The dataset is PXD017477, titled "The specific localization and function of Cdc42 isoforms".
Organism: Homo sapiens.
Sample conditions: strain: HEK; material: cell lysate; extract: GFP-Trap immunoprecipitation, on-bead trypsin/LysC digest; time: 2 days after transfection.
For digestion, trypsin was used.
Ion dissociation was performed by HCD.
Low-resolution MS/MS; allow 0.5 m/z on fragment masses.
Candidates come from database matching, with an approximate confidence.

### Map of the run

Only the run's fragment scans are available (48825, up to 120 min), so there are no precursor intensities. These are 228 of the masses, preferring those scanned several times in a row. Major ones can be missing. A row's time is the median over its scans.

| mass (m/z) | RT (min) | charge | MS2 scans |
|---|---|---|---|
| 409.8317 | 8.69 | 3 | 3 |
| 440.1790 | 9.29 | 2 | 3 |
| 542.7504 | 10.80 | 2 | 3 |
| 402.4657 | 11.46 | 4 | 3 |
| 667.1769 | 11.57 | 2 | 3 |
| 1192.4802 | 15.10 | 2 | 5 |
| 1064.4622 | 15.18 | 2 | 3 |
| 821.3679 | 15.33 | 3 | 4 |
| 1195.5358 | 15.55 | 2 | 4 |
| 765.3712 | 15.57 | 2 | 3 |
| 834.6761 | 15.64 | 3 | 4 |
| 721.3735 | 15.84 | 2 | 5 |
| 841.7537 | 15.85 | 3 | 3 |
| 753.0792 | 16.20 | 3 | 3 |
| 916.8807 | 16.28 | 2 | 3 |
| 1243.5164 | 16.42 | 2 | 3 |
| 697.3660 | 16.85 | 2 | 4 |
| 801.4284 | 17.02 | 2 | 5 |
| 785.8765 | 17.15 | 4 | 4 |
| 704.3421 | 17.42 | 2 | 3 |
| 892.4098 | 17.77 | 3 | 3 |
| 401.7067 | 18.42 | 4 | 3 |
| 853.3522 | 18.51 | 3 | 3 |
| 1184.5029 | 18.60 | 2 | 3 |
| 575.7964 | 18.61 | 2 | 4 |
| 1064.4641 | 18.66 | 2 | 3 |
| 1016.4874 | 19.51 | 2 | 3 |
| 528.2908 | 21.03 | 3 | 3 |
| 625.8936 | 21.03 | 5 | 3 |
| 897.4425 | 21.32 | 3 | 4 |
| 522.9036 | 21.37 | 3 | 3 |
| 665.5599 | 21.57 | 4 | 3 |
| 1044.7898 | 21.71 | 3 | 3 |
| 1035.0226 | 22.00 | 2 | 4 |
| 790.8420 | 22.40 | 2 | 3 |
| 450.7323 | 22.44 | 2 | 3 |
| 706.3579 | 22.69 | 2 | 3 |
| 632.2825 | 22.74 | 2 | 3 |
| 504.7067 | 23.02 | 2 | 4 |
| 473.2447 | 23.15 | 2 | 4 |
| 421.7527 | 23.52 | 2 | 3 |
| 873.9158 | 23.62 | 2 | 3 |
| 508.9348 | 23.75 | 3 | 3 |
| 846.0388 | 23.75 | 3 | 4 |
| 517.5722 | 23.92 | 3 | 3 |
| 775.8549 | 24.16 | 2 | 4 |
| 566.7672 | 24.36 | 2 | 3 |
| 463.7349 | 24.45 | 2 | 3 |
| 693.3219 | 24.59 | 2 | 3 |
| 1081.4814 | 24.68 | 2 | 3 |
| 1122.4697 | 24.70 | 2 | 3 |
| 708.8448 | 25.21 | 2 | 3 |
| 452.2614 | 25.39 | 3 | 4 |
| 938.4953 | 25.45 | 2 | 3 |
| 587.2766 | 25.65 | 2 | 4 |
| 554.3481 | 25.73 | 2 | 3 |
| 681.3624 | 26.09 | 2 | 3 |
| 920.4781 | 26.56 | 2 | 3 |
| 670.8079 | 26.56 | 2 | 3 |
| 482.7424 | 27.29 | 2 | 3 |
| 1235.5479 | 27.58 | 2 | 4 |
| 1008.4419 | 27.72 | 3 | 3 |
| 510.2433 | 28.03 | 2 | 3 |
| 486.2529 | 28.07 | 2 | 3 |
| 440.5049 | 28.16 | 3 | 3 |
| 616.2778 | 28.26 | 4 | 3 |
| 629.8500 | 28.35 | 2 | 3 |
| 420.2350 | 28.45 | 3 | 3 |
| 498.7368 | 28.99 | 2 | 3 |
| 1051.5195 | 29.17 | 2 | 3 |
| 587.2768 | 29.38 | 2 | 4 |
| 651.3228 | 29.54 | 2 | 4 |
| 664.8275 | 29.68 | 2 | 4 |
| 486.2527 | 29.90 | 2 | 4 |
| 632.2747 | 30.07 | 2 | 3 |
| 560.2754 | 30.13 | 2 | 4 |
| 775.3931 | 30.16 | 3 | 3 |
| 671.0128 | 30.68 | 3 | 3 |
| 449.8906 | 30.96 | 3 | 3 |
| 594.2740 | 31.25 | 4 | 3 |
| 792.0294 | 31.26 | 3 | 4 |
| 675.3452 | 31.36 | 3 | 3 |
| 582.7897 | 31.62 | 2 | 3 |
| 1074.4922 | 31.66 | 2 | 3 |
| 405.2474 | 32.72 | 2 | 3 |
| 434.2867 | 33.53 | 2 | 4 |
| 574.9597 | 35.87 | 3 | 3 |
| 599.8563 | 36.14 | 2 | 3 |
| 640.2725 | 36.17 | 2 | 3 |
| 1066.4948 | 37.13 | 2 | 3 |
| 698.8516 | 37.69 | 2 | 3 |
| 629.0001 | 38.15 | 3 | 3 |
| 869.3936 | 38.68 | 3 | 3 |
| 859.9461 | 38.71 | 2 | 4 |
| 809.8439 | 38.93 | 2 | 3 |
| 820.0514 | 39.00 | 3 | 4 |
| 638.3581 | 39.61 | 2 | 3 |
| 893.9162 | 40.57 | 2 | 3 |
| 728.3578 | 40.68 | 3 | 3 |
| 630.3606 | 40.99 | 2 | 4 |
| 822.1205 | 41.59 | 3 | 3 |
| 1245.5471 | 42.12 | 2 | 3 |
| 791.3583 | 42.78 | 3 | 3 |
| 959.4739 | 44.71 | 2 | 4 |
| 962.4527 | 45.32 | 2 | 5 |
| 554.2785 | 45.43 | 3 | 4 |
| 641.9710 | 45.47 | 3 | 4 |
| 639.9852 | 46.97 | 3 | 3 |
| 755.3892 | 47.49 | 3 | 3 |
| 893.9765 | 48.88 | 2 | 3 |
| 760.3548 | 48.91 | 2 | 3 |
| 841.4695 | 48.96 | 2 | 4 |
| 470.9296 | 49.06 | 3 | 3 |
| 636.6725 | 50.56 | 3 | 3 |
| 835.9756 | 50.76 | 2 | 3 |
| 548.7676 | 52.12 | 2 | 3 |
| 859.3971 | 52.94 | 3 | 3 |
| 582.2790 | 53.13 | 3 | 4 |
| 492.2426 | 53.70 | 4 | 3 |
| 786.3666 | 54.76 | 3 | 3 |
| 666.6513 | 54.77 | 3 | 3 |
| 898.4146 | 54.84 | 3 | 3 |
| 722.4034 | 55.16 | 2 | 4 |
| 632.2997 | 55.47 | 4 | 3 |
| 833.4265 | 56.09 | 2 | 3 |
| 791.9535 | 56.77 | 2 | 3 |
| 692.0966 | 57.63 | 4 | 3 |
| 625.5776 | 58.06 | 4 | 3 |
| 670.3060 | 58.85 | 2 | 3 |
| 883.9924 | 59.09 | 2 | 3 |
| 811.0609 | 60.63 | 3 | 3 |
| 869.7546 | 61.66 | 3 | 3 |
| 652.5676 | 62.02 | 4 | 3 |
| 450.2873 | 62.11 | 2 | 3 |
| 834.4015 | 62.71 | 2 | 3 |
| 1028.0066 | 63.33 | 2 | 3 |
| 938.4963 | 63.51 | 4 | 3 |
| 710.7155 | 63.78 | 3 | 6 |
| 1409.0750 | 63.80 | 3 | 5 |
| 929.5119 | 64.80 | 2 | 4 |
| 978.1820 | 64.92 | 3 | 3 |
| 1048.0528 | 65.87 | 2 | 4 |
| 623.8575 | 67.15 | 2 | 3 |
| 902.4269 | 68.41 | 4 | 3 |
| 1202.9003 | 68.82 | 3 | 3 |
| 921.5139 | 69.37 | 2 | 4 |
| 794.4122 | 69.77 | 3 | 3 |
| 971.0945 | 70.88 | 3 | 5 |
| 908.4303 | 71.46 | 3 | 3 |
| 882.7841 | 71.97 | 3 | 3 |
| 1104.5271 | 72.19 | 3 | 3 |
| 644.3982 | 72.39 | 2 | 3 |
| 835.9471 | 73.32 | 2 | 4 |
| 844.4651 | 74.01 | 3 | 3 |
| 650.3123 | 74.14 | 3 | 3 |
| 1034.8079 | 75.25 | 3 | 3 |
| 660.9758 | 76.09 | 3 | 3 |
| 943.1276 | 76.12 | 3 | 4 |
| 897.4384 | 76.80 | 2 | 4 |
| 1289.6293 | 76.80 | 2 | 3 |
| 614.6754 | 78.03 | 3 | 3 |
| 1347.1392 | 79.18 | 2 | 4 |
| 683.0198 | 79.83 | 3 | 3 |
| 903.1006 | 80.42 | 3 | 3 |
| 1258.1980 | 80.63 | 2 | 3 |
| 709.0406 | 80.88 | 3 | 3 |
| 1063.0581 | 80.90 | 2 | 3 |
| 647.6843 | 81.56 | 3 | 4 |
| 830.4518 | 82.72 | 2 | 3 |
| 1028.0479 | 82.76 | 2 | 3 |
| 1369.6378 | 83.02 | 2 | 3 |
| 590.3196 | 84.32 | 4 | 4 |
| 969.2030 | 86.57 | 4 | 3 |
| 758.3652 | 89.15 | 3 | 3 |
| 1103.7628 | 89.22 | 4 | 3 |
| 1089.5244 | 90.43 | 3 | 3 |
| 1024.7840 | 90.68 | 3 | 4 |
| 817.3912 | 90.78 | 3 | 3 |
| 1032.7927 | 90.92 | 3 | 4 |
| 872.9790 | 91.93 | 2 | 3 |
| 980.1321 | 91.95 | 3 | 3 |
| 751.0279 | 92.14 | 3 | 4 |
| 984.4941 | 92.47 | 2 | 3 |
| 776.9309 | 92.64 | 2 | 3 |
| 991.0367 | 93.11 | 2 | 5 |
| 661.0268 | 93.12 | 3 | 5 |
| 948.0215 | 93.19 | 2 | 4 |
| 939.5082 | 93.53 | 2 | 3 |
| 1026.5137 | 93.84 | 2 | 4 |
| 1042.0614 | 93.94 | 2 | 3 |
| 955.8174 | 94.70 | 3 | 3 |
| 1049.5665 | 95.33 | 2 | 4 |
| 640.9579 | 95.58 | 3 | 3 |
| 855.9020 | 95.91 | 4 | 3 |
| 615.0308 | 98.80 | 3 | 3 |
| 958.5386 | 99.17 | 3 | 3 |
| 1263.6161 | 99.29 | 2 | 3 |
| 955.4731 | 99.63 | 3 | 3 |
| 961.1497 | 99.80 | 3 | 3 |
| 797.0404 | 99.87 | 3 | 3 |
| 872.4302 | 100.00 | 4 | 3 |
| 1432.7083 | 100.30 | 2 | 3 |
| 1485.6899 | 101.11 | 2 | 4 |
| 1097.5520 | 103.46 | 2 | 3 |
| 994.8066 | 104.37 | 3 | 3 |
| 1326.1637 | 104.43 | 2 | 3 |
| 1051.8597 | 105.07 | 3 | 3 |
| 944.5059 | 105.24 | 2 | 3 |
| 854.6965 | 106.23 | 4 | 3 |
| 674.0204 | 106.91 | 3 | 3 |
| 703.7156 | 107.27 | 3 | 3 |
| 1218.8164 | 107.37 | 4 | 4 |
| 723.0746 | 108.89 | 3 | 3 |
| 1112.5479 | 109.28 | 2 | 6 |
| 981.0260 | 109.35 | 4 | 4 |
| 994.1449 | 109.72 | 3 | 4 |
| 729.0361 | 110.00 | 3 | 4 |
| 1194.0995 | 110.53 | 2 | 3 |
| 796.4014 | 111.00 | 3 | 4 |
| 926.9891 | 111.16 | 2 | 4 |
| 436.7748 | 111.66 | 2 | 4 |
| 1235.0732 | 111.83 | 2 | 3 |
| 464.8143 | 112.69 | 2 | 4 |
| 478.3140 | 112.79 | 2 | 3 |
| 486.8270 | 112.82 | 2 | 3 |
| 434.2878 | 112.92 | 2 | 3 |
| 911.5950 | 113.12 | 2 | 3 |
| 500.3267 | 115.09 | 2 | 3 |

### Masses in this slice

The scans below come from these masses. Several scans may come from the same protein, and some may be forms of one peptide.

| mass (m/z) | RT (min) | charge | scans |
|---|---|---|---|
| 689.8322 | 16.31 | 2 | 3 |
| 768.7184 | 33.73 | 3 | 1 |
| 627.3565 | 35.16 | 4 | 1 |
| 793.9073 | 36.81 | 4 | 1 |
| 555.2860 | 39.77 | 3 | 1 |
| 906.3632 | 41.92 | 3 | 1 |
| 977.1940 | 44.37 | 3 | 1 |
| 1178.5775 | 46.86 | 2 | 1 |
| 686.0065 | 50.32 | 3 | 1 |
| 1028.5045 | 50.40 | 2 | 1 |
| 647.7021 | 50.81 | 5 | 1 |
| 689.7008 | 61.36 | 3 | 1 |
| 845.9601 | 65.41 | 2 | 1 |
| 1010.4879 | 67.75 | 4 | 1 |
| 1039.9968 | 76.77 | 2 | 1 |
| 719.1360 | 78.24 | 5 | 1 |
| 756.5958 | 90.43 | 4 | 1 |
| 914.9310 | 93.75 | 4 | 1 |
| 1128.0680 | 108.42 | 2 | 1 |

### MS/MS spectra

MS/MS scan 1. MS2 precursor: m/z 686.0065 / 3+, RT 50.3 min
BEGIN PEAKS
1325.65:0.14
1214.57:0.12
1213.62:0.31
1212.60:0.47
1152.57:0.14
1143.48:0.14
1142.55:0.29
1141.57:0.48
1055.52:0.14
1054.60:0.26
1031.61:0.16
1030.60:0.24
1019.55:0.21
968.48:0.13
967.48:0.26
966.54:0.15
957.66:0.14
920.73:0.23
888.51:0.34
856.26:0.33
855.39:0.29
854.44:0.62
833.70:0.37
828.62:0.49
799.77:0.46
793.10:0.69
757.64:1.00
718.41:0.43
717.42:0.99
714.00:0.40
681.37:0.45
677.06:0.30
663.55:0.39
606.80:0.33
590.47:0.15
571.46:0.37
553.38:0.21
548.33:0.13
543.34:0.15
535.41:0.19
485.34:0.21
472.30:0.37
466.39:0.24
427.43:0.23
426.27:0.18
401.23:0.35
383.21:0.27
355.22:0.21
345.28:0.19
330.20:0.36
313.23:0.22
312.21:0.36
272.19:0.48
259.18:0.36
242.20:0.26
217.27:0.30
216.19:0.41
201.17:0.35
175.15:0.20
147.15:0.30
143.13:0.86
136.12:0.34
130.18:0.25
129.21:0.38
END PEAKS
Candidate: AAEEAASTLASSIHPEQCIK (fairly confident)
Protein: CLIP-associating protein 1 (CLASP1, Q7Z460)
Assigned peaks: {"y1-H2O": 129.21, "b2": 143.13, "y1": 147.15, "y2-H2O": 242.20, "b3": 272.19, "y3-H2O": 345.28, "b4-H2O": 383.21, "b4": 401.23, "b5": 472.30, "b6": 543.34, "y10++": 571.46, "y11++": 606.80, "y12++": 663.55, "y13++": 714.00, "y6": 717.42, "y6 isotope": 718.41, "y14++": 757.64, "y15++": 793.10, "y16++": 828.62, "y7": 854.44, "y7 isotope": 855.39, "y18++": 957.66, "y8": 967.48, "y8 isotope": 968.48, "y9": 1054.60, "y9 isotope": 1055.52, "y10": 1141.57, "y10 isotope": 1142.55, "y11": 1212.60, "y11 isotope": 1213.62, "y12": 1325.65}

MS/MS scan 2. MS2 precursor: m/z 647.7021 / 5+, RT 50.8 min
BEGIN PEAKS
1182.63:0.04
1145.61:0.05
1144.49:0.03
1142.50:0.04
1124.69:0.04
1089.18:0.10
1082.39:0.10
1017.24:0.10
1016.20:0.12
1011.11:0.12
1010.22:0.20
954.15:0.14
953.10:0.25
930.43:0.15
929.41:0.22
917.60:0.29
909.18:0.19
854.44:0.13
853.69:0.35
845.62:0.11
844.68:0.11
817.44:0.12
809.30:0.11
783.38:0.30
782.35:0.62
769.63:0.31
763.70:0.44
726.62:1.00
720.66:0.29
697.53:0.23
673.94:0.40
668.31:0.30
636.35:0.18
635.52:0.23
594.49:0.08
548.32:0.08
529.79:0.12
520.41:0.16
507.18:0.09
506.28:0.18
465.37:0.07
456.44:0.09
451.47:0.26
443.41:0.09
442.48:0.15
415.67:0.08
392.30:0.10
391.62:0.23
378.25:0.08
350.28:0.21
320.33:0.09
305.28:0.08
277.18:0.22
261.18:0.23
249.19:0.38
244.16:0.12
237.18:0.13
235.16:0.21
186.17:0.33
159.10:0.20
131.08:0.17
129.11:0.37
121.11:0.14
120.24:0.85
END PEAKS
Candidate: SFESPEEVVVVWDNGTAANYRCSGAYDLR (fairly confident)
Protein: E3 ubiquitin-protein ligase MIB1 (MIB1, Q86YT6)
Assigned peaks: {"immonium F": 120.24, "immonium W": 159.10, "b2": 235.16, "y15++ or b14++": 809.30, "y23+++": 853.69, "b20-H2O++": 1089.18}

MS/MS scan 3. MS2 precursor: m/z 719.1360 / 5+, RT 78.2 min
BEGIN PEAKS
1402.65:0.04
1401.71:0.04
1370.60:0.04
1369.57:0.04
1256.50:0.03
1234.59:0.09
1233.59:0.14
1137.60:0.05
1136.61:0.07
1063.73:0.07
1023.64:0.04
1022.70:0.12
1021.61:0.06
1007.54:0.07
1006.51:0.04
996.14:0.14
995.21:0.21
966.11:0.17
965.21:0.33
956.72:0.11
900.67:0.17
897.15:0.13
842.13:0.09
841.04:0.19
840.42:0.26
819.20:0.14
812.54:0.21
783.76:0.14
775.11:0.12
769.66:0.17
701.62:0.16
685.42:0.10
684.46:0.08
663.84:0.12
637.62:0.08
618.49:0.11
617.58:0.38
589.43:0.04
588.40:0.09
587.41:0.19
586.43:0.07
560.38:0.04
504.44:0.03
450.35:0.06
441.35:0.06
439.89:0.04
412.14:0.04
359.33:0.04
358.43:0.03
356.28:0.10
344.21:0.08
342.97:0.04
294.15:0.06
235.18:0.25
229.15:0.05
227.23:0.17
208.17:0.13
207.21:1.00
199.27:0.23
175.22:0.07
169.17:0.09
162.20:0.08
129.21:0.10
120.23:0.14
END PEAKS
Candidate: SFLDDFESKYSFHPVEDFPAPEEYKHFQR (confident)
Protein: WAS/WASL-interacting protein family member 2 (WIPF2, Q8TF74)
Assigned peaks: {"immonium F": 120.23, "y1": 175.22, "a2": 207.21, "b2": 235.18, "y4++": 294.15, "y5++": 358.43, "y6++": 439.89, "y3": 450.35, "y7++": 504.44, "b5-H2O": 560.38, "y4": 587.41, "y4 isotope": 588.40, "y9++": 617.58, "y16+++": 663.84, "y11++": 701.62, "y12++": 775.11, "y14++": 897.15, "b15++": 900.67, "y23+++ or b16-NH3++": 956.72, "b16++": 965.21, "y16++": 995.21, "y7": 1007.54, "b17++": 1022.70, "y17++": 1063.73, "y8": 1136.61, "y8 isotope": 1137.60, "y9": 1233.59, "y9 isotope": 1234.59, "y22++": 1369.57, "y11": 1401.71, "y11 isotope": 1402.65}

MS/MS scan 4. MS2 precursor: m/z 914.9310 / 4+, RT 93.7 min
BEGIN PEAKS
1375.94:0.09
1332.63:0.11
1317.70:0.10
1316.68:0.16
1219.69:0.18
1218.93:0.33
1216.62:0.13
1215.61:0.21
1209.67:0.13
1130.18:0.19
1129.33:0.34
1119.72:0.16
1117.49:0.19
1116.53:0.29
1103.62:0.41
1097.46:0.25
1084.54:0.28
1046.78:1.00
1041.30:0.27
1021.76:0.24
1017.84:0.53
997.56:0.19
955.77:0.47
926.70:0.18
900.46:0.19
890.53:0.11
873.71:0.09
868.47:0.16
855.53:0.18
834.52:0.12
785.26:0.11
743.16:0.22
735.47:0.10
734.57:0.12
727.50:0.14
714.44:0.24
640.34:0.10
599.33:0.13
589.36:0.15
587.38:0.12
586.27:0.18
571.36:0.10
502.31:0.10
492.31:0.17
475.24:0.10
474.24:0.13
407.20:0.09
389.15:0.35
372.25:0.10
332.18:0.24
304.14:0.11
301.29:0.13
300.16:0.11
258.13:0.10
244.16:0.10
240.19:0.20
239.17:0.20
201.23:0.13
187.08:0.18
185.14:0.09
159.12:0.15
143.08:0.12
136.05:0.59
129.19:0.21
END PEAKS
Candidate: EGYGLSWNSNLSGHLLSASDDHTVCLWDINAGPK (fairly confident)
Protein: Histone-binding protein RBBP7 (RBBP7, Q16576)
Assigned peaks: {"y1-H2O": 129.19, "immonium Y": 136.05, "immonium W": 159.12, "b2": 187.08, "y2": 244.16, "y6++": 300.16, "y3": 301.29, "b3-H2O": 332.18, "y4": 372.25, "b4-H2O": 389.15, "b4": 407.20, "b5-H2O": 502.31, "b6-H2O": 589.36, "y6": 599.33, "y7": 714.44, "y13++": 727.50, "y8": 900.46, "y27+++": 955.77, "y28+++": 1017.84, "y19++": 1021.76, "y29+++": 1046.78, "y30+++": 1084.54, "y31+++": 1103.62, "y10": 1116.53, "y10 isotope": 1117.49, "b31+++": 1119.72, "y11": 1215.61, "y11 isotope": 1216.62, "y23++": 1218.93, "y12": 1316.68, "y12 isotope": 1317.70, "y25++": 1332.63, "y26++": 1375.94}

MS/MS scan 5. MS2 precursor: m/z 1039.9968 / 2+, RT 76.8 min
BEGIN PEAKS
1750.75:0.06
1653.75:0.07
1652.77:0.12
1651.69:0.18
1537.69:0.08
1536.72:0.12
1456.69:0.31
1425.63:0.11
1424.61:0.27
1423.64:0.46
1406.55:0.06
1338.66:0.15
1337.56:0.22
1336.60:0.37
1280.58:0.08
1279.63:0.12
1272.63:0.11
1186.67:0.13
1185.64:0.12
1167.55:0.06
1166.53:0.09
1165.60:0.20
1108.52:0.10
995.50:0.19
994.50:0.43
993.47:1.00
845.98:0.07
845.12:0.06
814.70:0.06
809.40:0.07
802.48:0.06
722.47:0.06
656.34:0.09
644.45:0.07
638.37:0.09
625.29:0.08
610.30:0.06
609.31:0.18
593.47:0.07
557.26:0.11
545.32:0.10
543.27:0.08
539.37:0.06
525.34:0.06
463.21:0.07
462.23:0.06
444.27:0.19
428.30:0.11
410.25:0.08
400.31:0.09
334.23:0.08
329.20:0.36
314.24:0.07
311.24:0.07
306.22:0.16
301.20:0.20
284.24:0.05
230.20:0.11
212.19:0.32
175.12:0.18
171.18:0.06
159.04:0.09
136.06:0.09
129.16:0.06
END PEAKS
Candidate: GTAVVDLSGNGDPSSICTVMR (fairly confident)
Protein: Probable arginine--tRNA ligase, mitochondrial (RARS2, Q5T160)
Assigned peaks: {"b2": 159.04, "y1": 175.12, "b3-H2O": 212.19, "b3": 230.20, "a4": 301.20, "y2": 306.22, "b4-H2O": 311.24, "b4": 329.20, "a5": 400.31, "b5-H2O": 410.25, "b5": 428.30, "b6-H2O": 525.34, "b6": 543.27, "y5": 609.31, "y5 isotope": 610.30, "b7-H2O": 638.37, "b7": 656.34, "y6": 722.47, "y7": 809.40, "y9": 993.47, "y9 isotope": 994.50, "y10": 1108.52, "y11 or b13-H2O": 1165.60, "y12": 1279.63, "y12 isotope": 1280.58, "y13": 1336.60, "y13 isotope": 1337.56, "y14-NH3": 1406.55, "y14": 1423.64, "y14 isotope": 1424.61, "y15": 1536.72, "y15 isotope": 1537.69, "y16": 1651.69, "y16 isotope": 1652.77, "y17": 1750.75}

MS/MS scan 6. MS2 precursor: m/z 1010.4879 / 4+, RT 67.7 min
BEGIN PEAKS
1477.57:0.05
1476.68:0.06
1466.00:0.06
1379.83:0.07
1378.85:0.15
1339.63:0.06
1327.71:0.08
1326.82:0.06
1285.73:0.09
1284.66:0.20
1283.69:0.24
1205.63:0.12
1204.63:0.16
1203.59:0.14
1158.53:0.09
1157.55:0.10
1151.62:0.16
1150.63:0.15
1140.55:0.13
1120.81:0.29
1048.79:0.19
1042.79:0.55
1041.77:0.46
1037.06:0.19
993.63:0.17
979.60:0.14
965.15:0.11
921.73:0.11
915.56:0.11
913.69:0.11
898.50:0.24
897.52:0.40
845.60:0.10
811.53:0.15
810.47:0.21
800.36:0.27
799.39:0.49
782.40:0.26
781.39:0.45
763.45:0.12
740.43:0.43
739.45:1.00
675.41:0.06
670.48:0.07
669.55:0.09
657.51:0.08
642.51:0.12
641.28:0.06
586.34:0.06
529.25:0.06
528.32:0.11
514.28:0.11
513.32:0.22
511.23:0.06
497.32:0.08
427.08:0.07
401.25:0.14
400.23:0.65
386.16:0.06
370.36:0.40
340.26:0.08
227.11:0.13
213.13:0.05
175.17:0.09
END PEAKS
Candidate: TGPSGQSLAPPPPPYRQPPGVPNGPSS(ph)PTNESAPELPQR (tentative); or TGPSGQSLAPPPPPYRQPPGVPNGPS(ph)SPTNESAPELPQR (doubtful)
Protein: WAS/WASL-interacting protein family member 2 (WIPF2, Q8TF74), if the peptide is right
Assigned peaks (top candidate): {"y1": 175.17, "y6++": 370.36, "y3 or b5": 400.23, "b11++": 497.32, "b6-NH3": 511.23, "y4": 513.32, "b6": 528.32, "y5": 642.51, "y6": 739.45, "y6 isotope": 740.43, "b9-H2O": 781.39, "b9": 799.39, "b9 isotope": 800.36, "y7": 810.47, "y15++": 845.60, "y8": 897.52, "y8 isotope": 898.50, "y18++": 979.60, "b11": 993.63, "b21++": 1041.77, "y29+++ or y20-H2O++": 1048.79, "y10": 1140.55}

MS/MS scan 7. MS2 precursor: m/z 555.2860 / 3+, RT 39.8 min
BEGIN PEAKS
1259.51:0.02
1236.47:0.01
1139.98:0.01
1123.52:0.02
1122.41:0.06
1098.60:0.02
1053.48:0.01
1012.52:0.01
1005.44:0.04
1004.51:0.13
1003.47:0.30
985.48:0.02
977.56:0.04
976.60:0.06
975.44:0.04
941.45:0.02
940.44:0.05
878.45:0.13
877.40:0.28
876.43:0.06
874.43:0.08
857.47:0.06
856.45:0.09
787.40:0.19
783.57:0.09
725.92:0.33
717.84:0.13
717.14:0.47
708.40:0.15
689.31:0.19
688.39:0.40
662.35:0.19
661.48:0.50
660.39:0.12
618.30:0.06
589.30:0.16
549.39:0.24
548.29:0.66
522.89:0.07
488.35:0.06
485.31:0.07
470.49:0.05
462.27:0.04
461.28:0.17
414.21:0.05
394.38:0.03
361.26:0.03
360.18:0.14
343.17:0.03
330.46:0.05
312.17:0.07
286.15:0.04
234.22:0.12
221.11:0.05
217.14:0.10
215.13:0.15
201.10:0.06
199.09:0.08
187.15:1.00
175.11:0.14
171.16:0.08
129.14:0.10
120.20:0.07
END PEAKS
Candidate: LRCDTVVSEISTGQR (fairly confident)
Protein: Probable arginine--tRNA ligase, mitochondrial (RARS2, Q5T160)
Assigned peaks: {"y1": 175.11, "b3++": 187.15, "y2-NH3": 286.15, "y3-NH3": 343.17, "y3": 360.18, "y3 isotope": 361.26, "b7++": 394.38, "y4": 461.28, "y4 isotope": 462.27, "b4": 488.35, "y5": 548.29, "y5 isotope": 549.39, "b5": 589.30, "a6": 660.39, "y6": 661.48, "y6 isotope": 662.35, "b6": 688.39, "b6 isotope": 689.31, "b7": 787.40, "b8-H2O": 856.45, "b8": 874.43, "y8": 877.40, "y8 isotope": 878.45, "y9": 976.60, "y9 isotope": 977.56, "b9-H2O": 985.48, "b9": 1003.47, "b9 isotope": 1004.51, "b10-H2O": 1098.60}

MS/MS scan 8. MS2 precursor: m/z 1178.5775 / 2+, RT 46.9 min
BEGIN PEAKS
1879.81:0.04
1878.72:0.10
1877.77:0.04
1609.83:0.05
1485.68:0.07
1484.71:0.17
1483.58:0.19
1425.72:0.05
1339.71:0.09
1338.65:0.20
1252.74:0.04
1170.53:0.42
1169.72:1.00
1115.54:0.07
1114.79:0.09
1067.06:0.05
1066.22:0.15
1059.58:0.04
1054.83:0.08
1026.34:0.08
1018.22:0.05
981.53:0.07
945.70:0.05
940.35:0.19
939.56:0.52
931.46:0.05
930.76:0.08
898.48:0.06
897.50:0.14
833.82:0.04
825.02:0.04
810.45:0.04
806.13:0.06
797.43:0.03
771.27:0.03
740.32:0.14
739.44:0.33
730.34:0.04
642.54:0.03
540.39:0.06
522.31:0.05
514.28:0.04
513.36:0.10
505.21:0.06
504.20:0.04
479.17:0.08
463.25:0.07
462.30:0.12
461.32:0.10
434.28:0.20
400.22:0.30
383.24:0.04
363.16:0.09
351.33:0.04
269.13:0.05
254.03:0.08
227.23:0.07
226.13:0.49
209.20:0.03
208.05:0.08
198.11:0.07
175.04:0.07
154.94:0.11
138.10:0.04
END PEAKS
Candidate: QPPGVPNGPSSPTNESAPELPQR (confident)
Protein: WAS/WASL-interacting protein family member 2 (WIPF2, Q8TF74)
Assigned peaks: {"y1": 175.04, "a2": 198.11, "b2-H2O": 208.05, "b2": 226.13, "b4-NH3": 363.16, "y3-NH3": 383.24, "y3": 400.22, "b5-H2O": 461.32, "b5-NH3": 462.30, "b5": 479.17, "y4": 513.36, "y4 isotope": 514.28, "y5": 642.54, "b8-NH3": 730.34, "y6": 739.44, "y6 isotope": 740.32, "y7": 810.45, "y16-H2O++": 825.02, "y8": 897.50, "y8 isotope": 898.48, "y18-H2O++": 930.76, "b10": 931.46, "y18++": 939.56, "y21++": 1066.22, "y22++": 1114.79, "b12": 1115.54, "parent-H2O++": 1169.72, "y12": 1338.65, "y12 isotope": 1339.71, "y13": 1425.72, "y15": 1609.83, "y18": 1877.77}

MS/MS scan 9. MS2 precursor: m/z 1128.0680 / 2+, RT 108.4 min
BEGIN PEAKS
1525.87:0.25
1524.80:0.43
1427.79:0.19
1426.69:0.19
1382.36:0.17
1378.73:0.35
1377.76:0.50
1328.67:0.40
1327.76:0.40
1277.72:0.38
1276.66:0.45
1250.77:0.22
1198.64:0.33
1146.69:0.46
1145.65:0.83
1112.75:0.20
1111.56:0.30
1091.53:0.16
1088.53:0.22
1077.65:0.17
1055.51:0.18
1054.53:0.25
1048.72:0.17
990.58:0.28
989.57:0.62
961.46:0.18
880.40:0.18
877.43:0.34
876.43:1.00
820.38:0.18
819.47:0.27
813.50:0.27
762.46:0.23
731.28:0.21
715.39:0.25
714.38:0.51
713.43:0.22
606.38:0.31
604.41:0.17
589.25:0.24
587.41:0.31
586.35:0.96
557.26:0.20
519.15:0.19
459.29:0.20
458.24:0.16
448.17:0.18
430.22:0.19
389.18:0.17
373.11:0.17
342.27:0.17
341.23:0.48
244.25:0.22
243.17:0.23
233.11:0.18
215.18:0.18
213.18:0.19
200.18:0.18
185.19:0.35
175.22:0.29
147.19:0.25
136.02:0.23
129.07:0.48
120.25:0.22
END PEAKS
Candidate: IVDDCGGAFTMGVIGGGVFQAIK (fairly confident)
Protein: Mitochondrial import inner membrane translocase subunit Tim17-B (TIMM17B, O60830)
Assigned peaks: {"y1-H2O": 129.07, "y1": 147.19, "a2": 185.19, "b2": 213.18, "y2-NH3": 243.17, "y4": 459.29, "y5-NH3": 589.25, "y5": 606.38, "b8-H2O": 713.43, "b8": 731.28, "y7": 762.46, "y8": 819.47, "y8 isotope": 820.38, "y9": 876.43, "y9 isotope": 877.43, "b10-H2O": 961.46, "y10": 989.57, "y10 isotope": 990.58, "y11": 1088.53, "y12": 1145.65, "y12 isotope": 1146.69, "y13": 1276.66, "y13 isotope": 1277.72, "y14": 1377.76, "y14 isotope": 1378.73, "y15": 1524.80, "y15 isotope": 1525.87}

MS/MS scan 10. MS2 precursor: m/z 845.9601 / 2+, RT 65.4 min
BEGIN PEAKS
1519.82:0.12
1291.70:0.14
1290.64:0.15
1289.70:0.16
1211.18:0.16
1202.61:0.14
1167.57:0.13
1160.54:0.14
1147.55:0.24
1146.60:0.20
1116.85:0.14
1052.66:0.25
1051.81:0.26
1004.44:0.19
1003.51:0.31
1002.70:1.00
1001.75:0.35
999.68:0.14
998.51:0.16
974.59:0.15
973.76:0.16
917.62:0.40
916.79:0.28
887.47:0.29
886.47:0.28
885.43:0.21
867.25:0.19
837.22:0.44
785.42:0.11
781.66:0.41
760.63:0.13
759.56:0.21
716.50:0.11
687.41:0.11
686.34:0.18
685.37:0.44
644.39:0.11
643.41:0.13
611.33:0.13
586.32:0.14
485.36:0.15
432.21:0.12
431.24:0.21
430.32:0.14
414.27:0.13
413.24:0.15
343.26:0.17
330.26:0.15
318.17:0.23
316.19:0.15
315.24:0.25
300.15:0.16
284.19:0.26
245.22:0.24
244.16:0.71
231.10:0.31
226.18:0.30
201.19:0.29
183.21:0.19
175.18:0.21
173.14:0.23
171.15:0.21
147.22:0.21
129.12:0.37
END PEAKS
Candidate: no confident match

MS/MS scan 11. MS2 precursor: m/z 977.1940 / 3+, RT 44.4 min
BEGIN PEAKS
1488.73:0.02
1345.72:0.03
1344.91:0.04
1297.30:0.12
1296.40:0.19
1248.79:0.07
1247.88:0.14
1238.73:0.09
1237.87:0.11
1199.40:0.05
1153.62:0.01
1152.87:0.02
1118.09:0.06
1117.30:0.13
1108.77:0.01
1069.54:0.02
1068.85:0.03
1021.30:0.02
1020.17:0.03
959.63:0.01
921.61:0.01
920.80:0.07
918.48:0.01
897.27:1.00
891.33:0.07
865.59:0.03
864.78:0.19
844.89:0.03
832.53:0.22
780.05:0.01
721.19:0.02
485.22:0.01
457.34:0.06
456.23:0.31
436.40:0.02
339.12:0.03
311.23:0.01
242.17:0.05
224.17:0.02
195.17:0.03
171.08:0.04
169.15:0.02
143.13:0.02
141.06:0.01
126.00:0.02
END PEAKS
Candidate: GLAPPPPTSASPSLLSNRPPPPARDPPSR (fairly confident)
Protein: WAS/WASL-interacting protein family member 2 (WIPF2, Q8TF74)
Assigned peaks: {"a2": 143.13, "b2": 171.08, "b3-H2O": 224.17, "b3": 242.17, "b4": 339.12, "y4": 456.23, "y4 isotope": 457.34, "y24+++": 832.53, "y25+++": 864.78, "y26+++": 897.27, "y23++": 1199.40, "b25++": 1237.87, "y24++": 1247.88, "y25++": 1296.40, "y26++": 1344.91}

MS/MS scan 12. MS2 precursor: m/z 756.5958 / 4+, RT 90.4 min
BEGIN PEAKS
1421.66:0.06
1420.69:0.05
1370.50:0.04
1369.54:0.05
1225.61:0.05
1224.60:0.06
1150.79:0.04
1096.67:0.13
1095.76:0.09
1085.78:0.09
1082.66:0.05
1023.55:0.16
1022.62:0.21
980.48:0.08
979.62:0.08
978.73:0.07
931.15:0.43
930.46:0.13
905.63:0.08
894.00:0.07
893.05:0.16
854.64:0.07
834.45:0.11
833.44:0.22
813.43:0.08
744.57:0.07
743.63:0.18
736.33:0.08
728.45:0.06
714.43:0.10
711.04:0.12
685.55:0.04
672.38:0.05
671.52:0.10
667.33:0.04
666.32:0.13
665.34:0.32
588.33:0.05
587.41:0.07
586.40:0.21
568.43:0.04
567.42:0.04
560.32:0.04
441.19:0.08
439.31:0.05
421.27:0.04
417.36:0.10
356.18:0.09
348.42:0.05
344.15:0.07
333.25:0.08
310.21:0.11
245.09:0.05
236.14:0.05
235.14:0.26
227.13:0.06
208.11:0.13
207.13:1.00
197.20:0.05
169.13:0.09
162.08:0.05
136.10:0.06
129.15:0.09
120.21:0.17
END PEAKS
Compared with scan 3, this peptide measures about 568.29 Da lighter. The peaks in common include that scan's b2 and b17++. Moved by the same mass, divided by the ion's charge: scan 3's y7 to 439.31 (y3 here), y9 to 665.34 (y5 here), y9++ to 333.25 (y5++ here), y11 to 833.44 (y7 here), y11++ to 417.36 (y7++ here).
Candidate: SFLDDFESKYSFHPVEDFPAPEEYK (confident)
Protein: WAS/WASL-interacting protein family member 2 (WIPF2, Q8TF74)
Assigned peaks: {"immonium F": 120.21, "y1-H2O": 129.15, "immonium Y": 136.10, "a2": 207.13, "b2": 235.14, "y2": 310.21, "y5++": 333.25, "y7++": 417.36, "y3-H2O": 421.27, "y3": 439.31, "b5-H2O": 560.32, "y5": 665.34, "y5 isotope": 666.32, "y12++": 711.04, "y6": 736.33, "y7": 833.44, "y7 isotope": 834.45, "y22+++": 893.05, "b23+++": 905.63, "y23+++": 930.46, "y24+++": 979.62, "b17++": 1022.62, "y18++": 1085.78, "y9 or b18++": 1095.76, "y10": 1224.60, "y10 isotope": 1225.61, "y12": 1420.69}

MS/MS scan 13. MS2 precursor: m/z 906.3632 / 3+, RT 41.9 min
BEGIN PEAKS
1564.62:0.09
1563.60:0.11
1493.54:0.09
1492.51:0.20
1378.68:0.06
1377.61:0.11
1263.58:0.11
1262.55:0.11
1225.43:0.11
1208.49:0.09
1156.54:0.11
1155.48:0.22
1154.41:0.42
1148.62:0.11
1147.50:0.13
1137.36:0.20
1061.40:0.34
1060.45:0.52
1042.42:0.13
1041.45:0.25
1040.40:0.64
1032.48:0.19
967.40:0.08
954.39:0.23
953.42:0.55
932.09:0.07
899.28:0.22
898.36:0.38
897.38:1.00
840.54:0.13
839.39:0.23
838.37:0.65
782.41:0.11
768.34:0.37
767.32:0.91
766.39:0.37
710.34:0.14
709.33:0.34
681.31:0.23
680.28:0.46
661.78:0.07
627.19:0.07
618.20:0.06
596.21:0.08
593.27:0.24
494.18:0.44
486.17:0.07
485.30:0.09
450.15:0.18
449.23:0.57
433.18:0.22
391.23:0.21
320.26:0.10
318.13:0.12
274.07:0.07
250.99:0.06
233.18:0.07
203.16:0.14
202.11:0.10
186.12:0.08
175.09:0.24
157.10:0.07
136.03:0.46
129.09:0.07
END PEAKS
Candidate: RYEPYGMYSDDDANSDASSVCSER (fairly confident)
Protein: CLIP-associating protein 1 (CLASP1, Q7Z460)
Assigned peaks: {"a1": 129.09, "immonium Y": 136.03, "y1-H2O": 157.10, "y1": 175.09, "b4++": 274.07, "b2": 320.26, "y3": 391.23, "b3": 449.23, "b3 isotope": 450.15, "y4": 494.18, "y5": 593.27, "y13-H2O++": 661.78, "y6": 680.28, "y6 isotope": 681.31, "b5": 709.33, "b5 isotope": 710.34, "b6": 766.39, "y7": 767.32, "y7 isotope": 768.34, "b13++": 782.41, "y8": 838.37, "b7": 897.38, "b7 isotope": 898.36, "y9": 953.42, "y9 isotope": 954.39, "a8": 1032.48, "y10": 1040.40, "y10 isotope": 1041.45, "b8": 1060.45, "b8 isotope": 1061.40, "y11-NH3": 1137.36, "b9": 1147.50, "b9 isotope": 1148.62, "y11": 1154.41, "y11 isotope": 1155.48, "y12-NH3": 1208.49, "y12": 1225.43, "b10": 1262.55, "b10 isotope": 1263.58, "b11": 1377.61, "b11 isotope": 1378.68, "b12": 1492.51, "b12 isotope": 1493.54, "b13": 1563.60, "b13 isotope": 1564.62}

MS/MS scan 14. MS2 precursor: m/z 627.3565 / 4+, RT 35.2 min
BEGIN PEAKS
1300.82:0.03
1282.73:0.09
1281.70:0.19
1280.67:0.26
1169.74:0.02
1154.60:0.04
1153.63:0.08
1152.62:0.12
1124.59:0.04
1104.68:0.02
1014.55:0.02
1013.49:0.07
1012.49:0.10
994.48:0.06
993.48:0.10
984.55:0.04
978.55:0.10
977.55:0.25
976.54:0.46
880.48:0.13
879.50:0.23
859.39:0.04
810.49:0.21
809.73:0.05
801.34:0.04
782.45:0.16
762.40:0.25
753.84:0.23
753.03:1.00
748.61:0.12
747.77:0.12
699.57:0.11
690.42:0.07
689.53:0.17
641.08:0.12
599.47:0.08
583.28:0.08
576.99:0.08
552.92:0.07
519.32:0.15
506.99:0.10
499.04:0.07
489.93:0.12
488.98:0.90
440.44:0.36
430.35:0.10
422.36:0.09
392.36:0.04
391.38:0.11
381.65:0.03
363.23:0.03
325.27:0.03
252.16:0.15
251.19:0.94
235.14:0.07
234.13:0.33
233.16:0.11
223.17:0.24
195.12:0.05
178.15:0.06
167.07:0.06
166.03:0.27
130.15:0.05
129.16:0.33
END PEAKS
Candidate: LHPGREGPPAPPPVKPPPSPVNIR (fairly confident)
Protein: WAS/WASL-interacting protein family member 2 (WIPF2, Q8TF74)
Assigned peaks: {"a2": 223.17, "b2-H2O": 233.16, "b2": 251.19, "y8++": 440.44, "y9++": 488.98, "y14+++": 499.04, "b10++": 506.99, "y10++": 552.92, "y13++": 699.57, "y22+++": 753.03, "y7": 782.45, "y8": 879.50, "y9": 976.54, "y9 isotope": 977.55, "a10": 984.55, "b10": 1012.49, "b10 isotope": 1013.49, "y10": 1104.68, "y12": 1300.82}

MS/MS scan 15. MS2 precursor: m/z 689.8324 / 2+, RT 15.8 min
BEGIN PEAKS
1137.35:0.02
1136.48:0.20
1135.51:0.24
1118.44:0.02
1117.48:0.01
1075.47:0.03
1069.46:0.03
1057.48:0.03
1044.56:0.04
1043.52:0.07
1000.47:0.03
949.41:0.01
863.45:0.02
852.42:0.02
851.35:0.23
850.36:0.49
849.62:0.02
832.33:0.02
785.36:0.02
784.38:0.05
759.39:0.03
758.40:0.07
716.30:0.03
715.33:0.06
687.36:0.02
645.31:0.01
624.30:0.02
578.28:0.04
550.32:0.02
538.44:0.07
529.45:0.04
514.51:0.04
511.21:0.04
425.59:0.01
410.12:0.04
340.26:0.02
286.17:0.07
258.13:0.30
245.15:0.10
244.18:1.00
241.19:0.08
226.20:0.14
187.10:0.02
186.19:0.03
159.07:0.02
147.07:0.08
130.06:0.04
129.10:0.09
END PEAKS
Candidate: SRDLGTQQDSSGK (fairly confident)
Protein: Little elongation complex subunit 1 (ICE1, Q9Y2F5)
Assigned peaks: {"y1-H2O": 129.10, "y1": 147.07, "y2-H2O": 186.19, "b2-H2O": 226.20, "b2": 244.18, "b5-H2O": 511.21, "b5": 529.45, "b7": 758.40, "b7 isotope": 759.39, "y8-H2O": 832.33, "y8": 850.36, "y8 isotope": 851.35, "y11-H2O": 1117.48, "y11": 1135.51, "y11 isotope": 1136.48}

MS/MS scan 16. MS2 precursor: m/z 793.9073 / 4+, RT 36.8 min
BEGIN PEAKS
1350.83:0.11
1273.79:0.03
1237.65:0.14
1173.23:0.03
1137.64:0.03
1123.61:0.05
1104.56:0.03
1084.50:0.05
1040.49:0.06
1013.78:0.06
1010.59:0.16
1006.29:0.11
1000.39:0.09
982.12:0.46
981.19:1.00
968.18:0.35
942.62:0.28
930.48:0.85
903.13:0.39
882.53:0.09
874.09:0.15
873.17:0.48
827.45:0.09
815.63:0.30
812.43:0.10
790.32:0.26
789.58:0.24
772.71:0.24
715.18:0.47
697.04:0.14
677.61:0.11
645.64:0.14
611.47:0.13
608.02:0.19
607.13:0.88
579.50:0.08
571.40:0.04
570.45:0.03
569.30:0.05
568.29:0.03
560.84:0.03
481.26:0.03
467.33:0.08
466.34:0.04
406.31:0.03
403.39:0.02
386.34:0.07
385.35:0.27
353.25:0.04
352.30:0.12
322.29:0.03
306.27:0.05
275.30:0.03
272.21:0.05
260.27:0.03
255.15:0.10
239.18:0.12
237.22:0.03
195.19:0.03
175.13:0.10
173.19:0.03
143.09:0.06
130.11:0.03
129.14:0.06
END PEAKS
Candidate: AAAPRPPVSAASGRPQDDTDSSRASLPELPR (fairly confident)
Protein: WAS/WASL-interacting protein family member 2 (WIPF2, Q8TF74)
Assigned peaks: {"b2": 143.09, "y1": 175.13, "y2-NH3": 255.15, "y2": 272.21, "y5++": 306.27, "y3": 385.35, "y3 isotope": 386.34, "y7++": 406.31, "b5": 467.33, "y11++": 607.13, "y5": 611.47, "b14++": 645.64, "y13++": 715.18, "y14++": 772.71, "parent-H2O++++": 789.58, "b17++": 815.63, "b18++": 873.17, "y8": 882.53, "y26+++": 903.13, "b28+++": 930.48, "y17++": 942.62, "b29+++": 968.18, "b20++": 981.19, "b30+++": 1000.39}

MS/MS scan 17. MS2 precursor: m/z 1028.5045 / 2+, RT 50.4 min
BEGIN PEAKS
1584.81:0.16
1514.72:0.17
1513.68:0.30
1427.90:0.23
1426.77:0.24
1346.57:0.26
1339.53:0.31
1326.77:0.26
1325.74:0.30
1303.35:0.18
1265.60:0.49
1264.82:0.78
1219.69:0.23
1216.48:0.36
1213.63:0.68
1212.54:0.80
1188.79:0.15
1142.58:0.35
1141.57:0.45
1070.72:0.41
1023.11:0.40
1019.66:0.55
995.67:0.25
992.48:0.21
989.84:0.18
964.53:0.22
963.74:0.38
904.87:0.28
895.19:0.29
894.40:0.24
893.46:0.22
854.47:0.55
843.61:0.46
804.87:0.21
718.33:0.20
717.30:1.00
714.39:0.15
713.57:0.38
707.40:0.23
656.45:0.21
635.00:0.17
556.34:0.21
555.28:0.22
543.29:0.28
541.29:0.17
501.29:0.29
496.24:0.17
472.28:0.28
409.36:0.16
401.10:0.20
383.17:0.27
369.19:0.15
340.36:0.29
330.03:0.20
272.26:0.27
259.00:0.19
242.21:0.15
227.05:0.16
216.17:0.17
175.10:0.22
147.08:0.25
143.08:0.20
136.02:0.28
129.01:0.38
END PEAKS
The same neutral mass as scan 1, at another charge and at about the same time. Shared peaks include scan 1's b5, b6, y1, y6, y7, y10, y11 and y12.
Candidate: AAEEAASTLASSIHPEQCIK (fairly confident)
Protein: CLIP-associating protein 1 (CLASP1, Q7Z460)
Assigned peaks: {"y1-H2O": 129.01, "b2": 143.08, "y1": 147.08, "y2-H2O": 242.21, "b3": 272.26, "b4-H2O": 383.17, "b4": 401.10, "b5": 472.28, "b6": 543.29, "y6": 717.30, "y6 isotope": 718.33, "y7": 854.47, "parent-H2O++": 1019.66, "y10": 1141.57, "y10 isotope": 1142.58, "y11": 1212.54, "y11 isotope": 1213.63, "y12": 1325.74, "y12 isotope": 1326.77, "b14": 1339.53, "y13": 1426.77, "y13 isotope": 1427.90, "y14": 1513.68, "y14 isotope": 1514.72, "y15": 1584.81}

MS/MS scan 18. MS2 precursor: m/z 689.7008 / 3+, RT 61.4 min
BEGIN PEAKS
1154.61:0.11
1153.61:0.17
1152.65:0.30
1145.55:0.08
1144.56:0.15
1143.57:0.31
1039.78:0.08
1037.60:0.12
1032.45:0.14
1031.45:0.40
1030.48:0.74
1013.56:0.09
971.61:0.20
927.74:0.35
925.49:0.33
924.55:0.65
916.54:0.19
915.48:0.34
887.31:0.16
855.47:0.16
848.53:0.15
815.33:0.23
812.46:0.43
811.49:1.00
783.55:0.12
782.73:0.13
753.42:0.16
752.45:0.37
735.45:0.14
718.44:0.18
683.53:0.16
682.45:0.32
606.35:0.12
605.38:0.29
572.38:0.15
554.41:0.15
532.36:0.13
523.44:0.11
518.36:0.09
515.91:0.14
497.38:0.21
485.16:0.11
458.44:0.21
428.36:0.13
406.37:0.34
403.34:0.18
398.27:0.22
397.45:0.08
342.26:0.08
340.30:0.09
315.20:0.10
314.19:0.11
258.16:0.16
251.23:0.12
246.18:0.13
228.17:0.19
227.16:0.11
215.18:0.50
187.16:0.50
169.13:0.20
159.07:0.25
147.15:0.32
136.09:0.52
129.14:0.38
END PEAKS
Candidate: RLQVGQELIDYFSDKQK (confident)
Protein: CLIP-associating protein 1 (CLASP1, Q7Z460)
Assigned peaks: {"a1 or y1-H2O": 129.14, "immonium Y": 136.09, "y1": 147.15, "y2-NH3": 258.16, "b7-H2O++": 397.45, "b3": 398.27, "y3": 403.34, "b7++": 406.37, "y7++": 458.44, "b4": 497.38, "y8++": 515.91, "y4": 518.36, "b5": 554.41, "y9++": 572.38, "y5": 605.38, "y5 isotope": 606.35, "b6": 682.45, "b6 isotope": 683.53, "y6": 752.45, "y6 isotope": 753.42, "b7": 811.49, "b7 isotope": 812.46, "y7": 915.48, "y7 isotope": 916.54, "b8": 924.55, "b8 isotope": 925.49, "y8": 1030.48, "y8 isotope": 1031.45, "b9": 1037.60, "y9": 1143.57, "y9 isotope": 1144.56, "b10": 1152.65, "b10 isotope": 1153.61}

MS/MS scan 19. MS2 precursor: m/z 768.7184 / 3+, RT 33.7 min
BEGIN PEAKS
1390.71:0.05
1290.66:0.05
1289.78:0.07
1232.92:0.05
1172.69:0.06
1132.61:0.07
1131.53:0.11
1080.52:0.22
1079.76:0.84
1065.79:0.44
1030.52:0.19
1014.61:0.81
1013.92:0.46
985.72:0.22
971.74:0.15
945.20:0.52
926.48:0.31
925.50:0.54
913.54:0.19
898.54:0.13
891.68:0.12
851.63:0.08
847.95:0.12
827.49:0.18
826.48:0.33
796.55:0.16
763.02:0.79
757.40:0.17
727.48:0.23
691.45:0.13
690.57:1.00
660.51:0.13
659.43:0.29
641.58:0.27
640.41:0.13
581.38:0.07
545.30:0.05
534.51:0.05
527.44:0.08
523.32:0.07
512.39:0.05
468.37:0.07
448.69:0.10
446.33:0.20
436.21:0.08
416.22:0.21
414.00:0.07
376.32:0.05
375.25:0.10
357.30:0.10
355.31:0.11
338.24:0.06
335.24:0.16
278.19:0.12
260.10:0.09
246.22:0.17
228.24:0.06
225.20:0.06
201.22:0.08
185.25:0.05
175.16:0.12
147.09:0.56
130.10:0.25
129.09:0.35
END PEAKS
Candidate: MQRPSLPDLSRPNTTSSTGMK (confident)
Protein: WAS/WASL-interacting protein family member 2 (WIPF2, Q8TF74)
Assigned peaks: {"y1-H2O": 129.09, "y1": 147.09, "b2": 260.10, "y2": 278.19, "y3": 335.24, "b6++": 357.30, "b3": 416.22, "y4": 436.21, "y10++": 512.39, "y5": 523.32, "y11-H2O++": 581.38, "b11++": 641.58, "y13++": 690.57, "parent-H2O+++": 763.02, "y15++": 796.55, "b15++": 847.95, "b16++": 891.68, "b8": 925.50, "y18++": 945.20, "b18++": 985.72, "b19++": 1013.92, "b20++": 1079.76}

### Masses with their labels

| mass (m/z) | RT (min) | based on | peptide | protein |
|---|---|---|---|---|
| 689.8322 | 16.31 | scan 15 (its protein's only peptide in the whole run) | SRDLGTQQDSSGK | ICE1 (rests on one peptide) |
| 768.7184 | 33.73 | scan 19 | MQRPSLPDLSRPNTTSSTGMK | WIPF2 |
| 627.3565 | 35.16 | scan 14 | LHPGREGPPAPPPVKPPPSPVNIR | WIPF2 |
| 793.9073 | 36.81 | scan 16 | AAAPRPPVSAASGRPQDDTDSSRASLPELPR | WIPF2 |
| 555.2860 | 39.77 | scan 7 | LRCDTVVSEISTGQR | RARS2 |
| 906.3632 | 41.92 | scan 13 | RYEPYGMYSDDDANSDASSVCSER | CLASP1 |
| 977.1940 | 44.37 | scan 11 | GLAPPPPTSASPSLLSNRPPPPARDPPSR | WIPF2 |
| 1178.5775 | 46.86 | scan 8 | QPPGVPNGPSSPTNESAPELPQR | WIPF2 |
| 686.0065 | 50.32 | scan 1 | AAEEAASTLASSIHPEQCIK | CLASP1 |
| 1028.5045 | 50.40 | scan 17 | AAEEAASTLASSIHPEQCIK | CLASP1 |
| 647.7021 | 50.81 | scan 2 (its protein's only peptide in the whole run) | SFESPEEVVVVWDNGTAANYRCSGAYDLR | MIB1 (rests on one peptide) |
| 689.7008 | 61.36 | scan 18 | RLQVGQELIDYFSDKQK | CLASP1 |
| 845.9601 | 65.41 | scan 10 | not assigned | - |
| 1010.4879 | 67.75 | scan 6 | TGPSGQSLAPPPPPYRQPPGVPNGPSS(ph)PTNESAPELPQR (uncertain) | WIPF2, if the peptide is right |
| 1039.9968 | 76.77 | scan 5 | GTAVVDLSGNGDPSSICTVMR | RARS2 |
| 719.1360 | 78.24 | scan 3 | SFLDDFESKYSFHPVEDFPAPEEYKHFQR | WIPF2 |
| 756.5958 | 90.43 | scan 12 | SFLDDFESKYSFHPVEDFPAPEEYK | WIPF2 |
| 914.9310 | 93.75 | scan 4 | EGYGLSWNSNLSGHLLSASDDHTVCLWDINAGPK | RBBP7 |
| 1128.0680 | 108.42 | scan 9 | IVDDCGGAFTMGVIGGGVFQAIK | TIMM17B |

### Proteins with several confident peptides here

- Scans 1, 13, 17 and 18: 3 peptides of CLIP-associating protein 1 (CLASP1, Q7Z460). These scans cover residues 20-36, 815-838 and 1406-1425 of its 1538 residues.
- Scans 3, 8, 11, 12, 14, 16 and 19: 7 peptides of WAS/WASL-interacting protein family member 2 (WIPF2, Q8TF74). These scans cover residues 120-171, 217-240, 257-279, 293-321 and 391-419 of its 440 residues. Scan 6 may belong here too.
- Scans 5 and 7: 2 peptides of Probable arginine--tRNA ligase, mitochondrial (RARS2, Q5T160). These scans cover residues 72-86 and 295-315 of its 578 residues.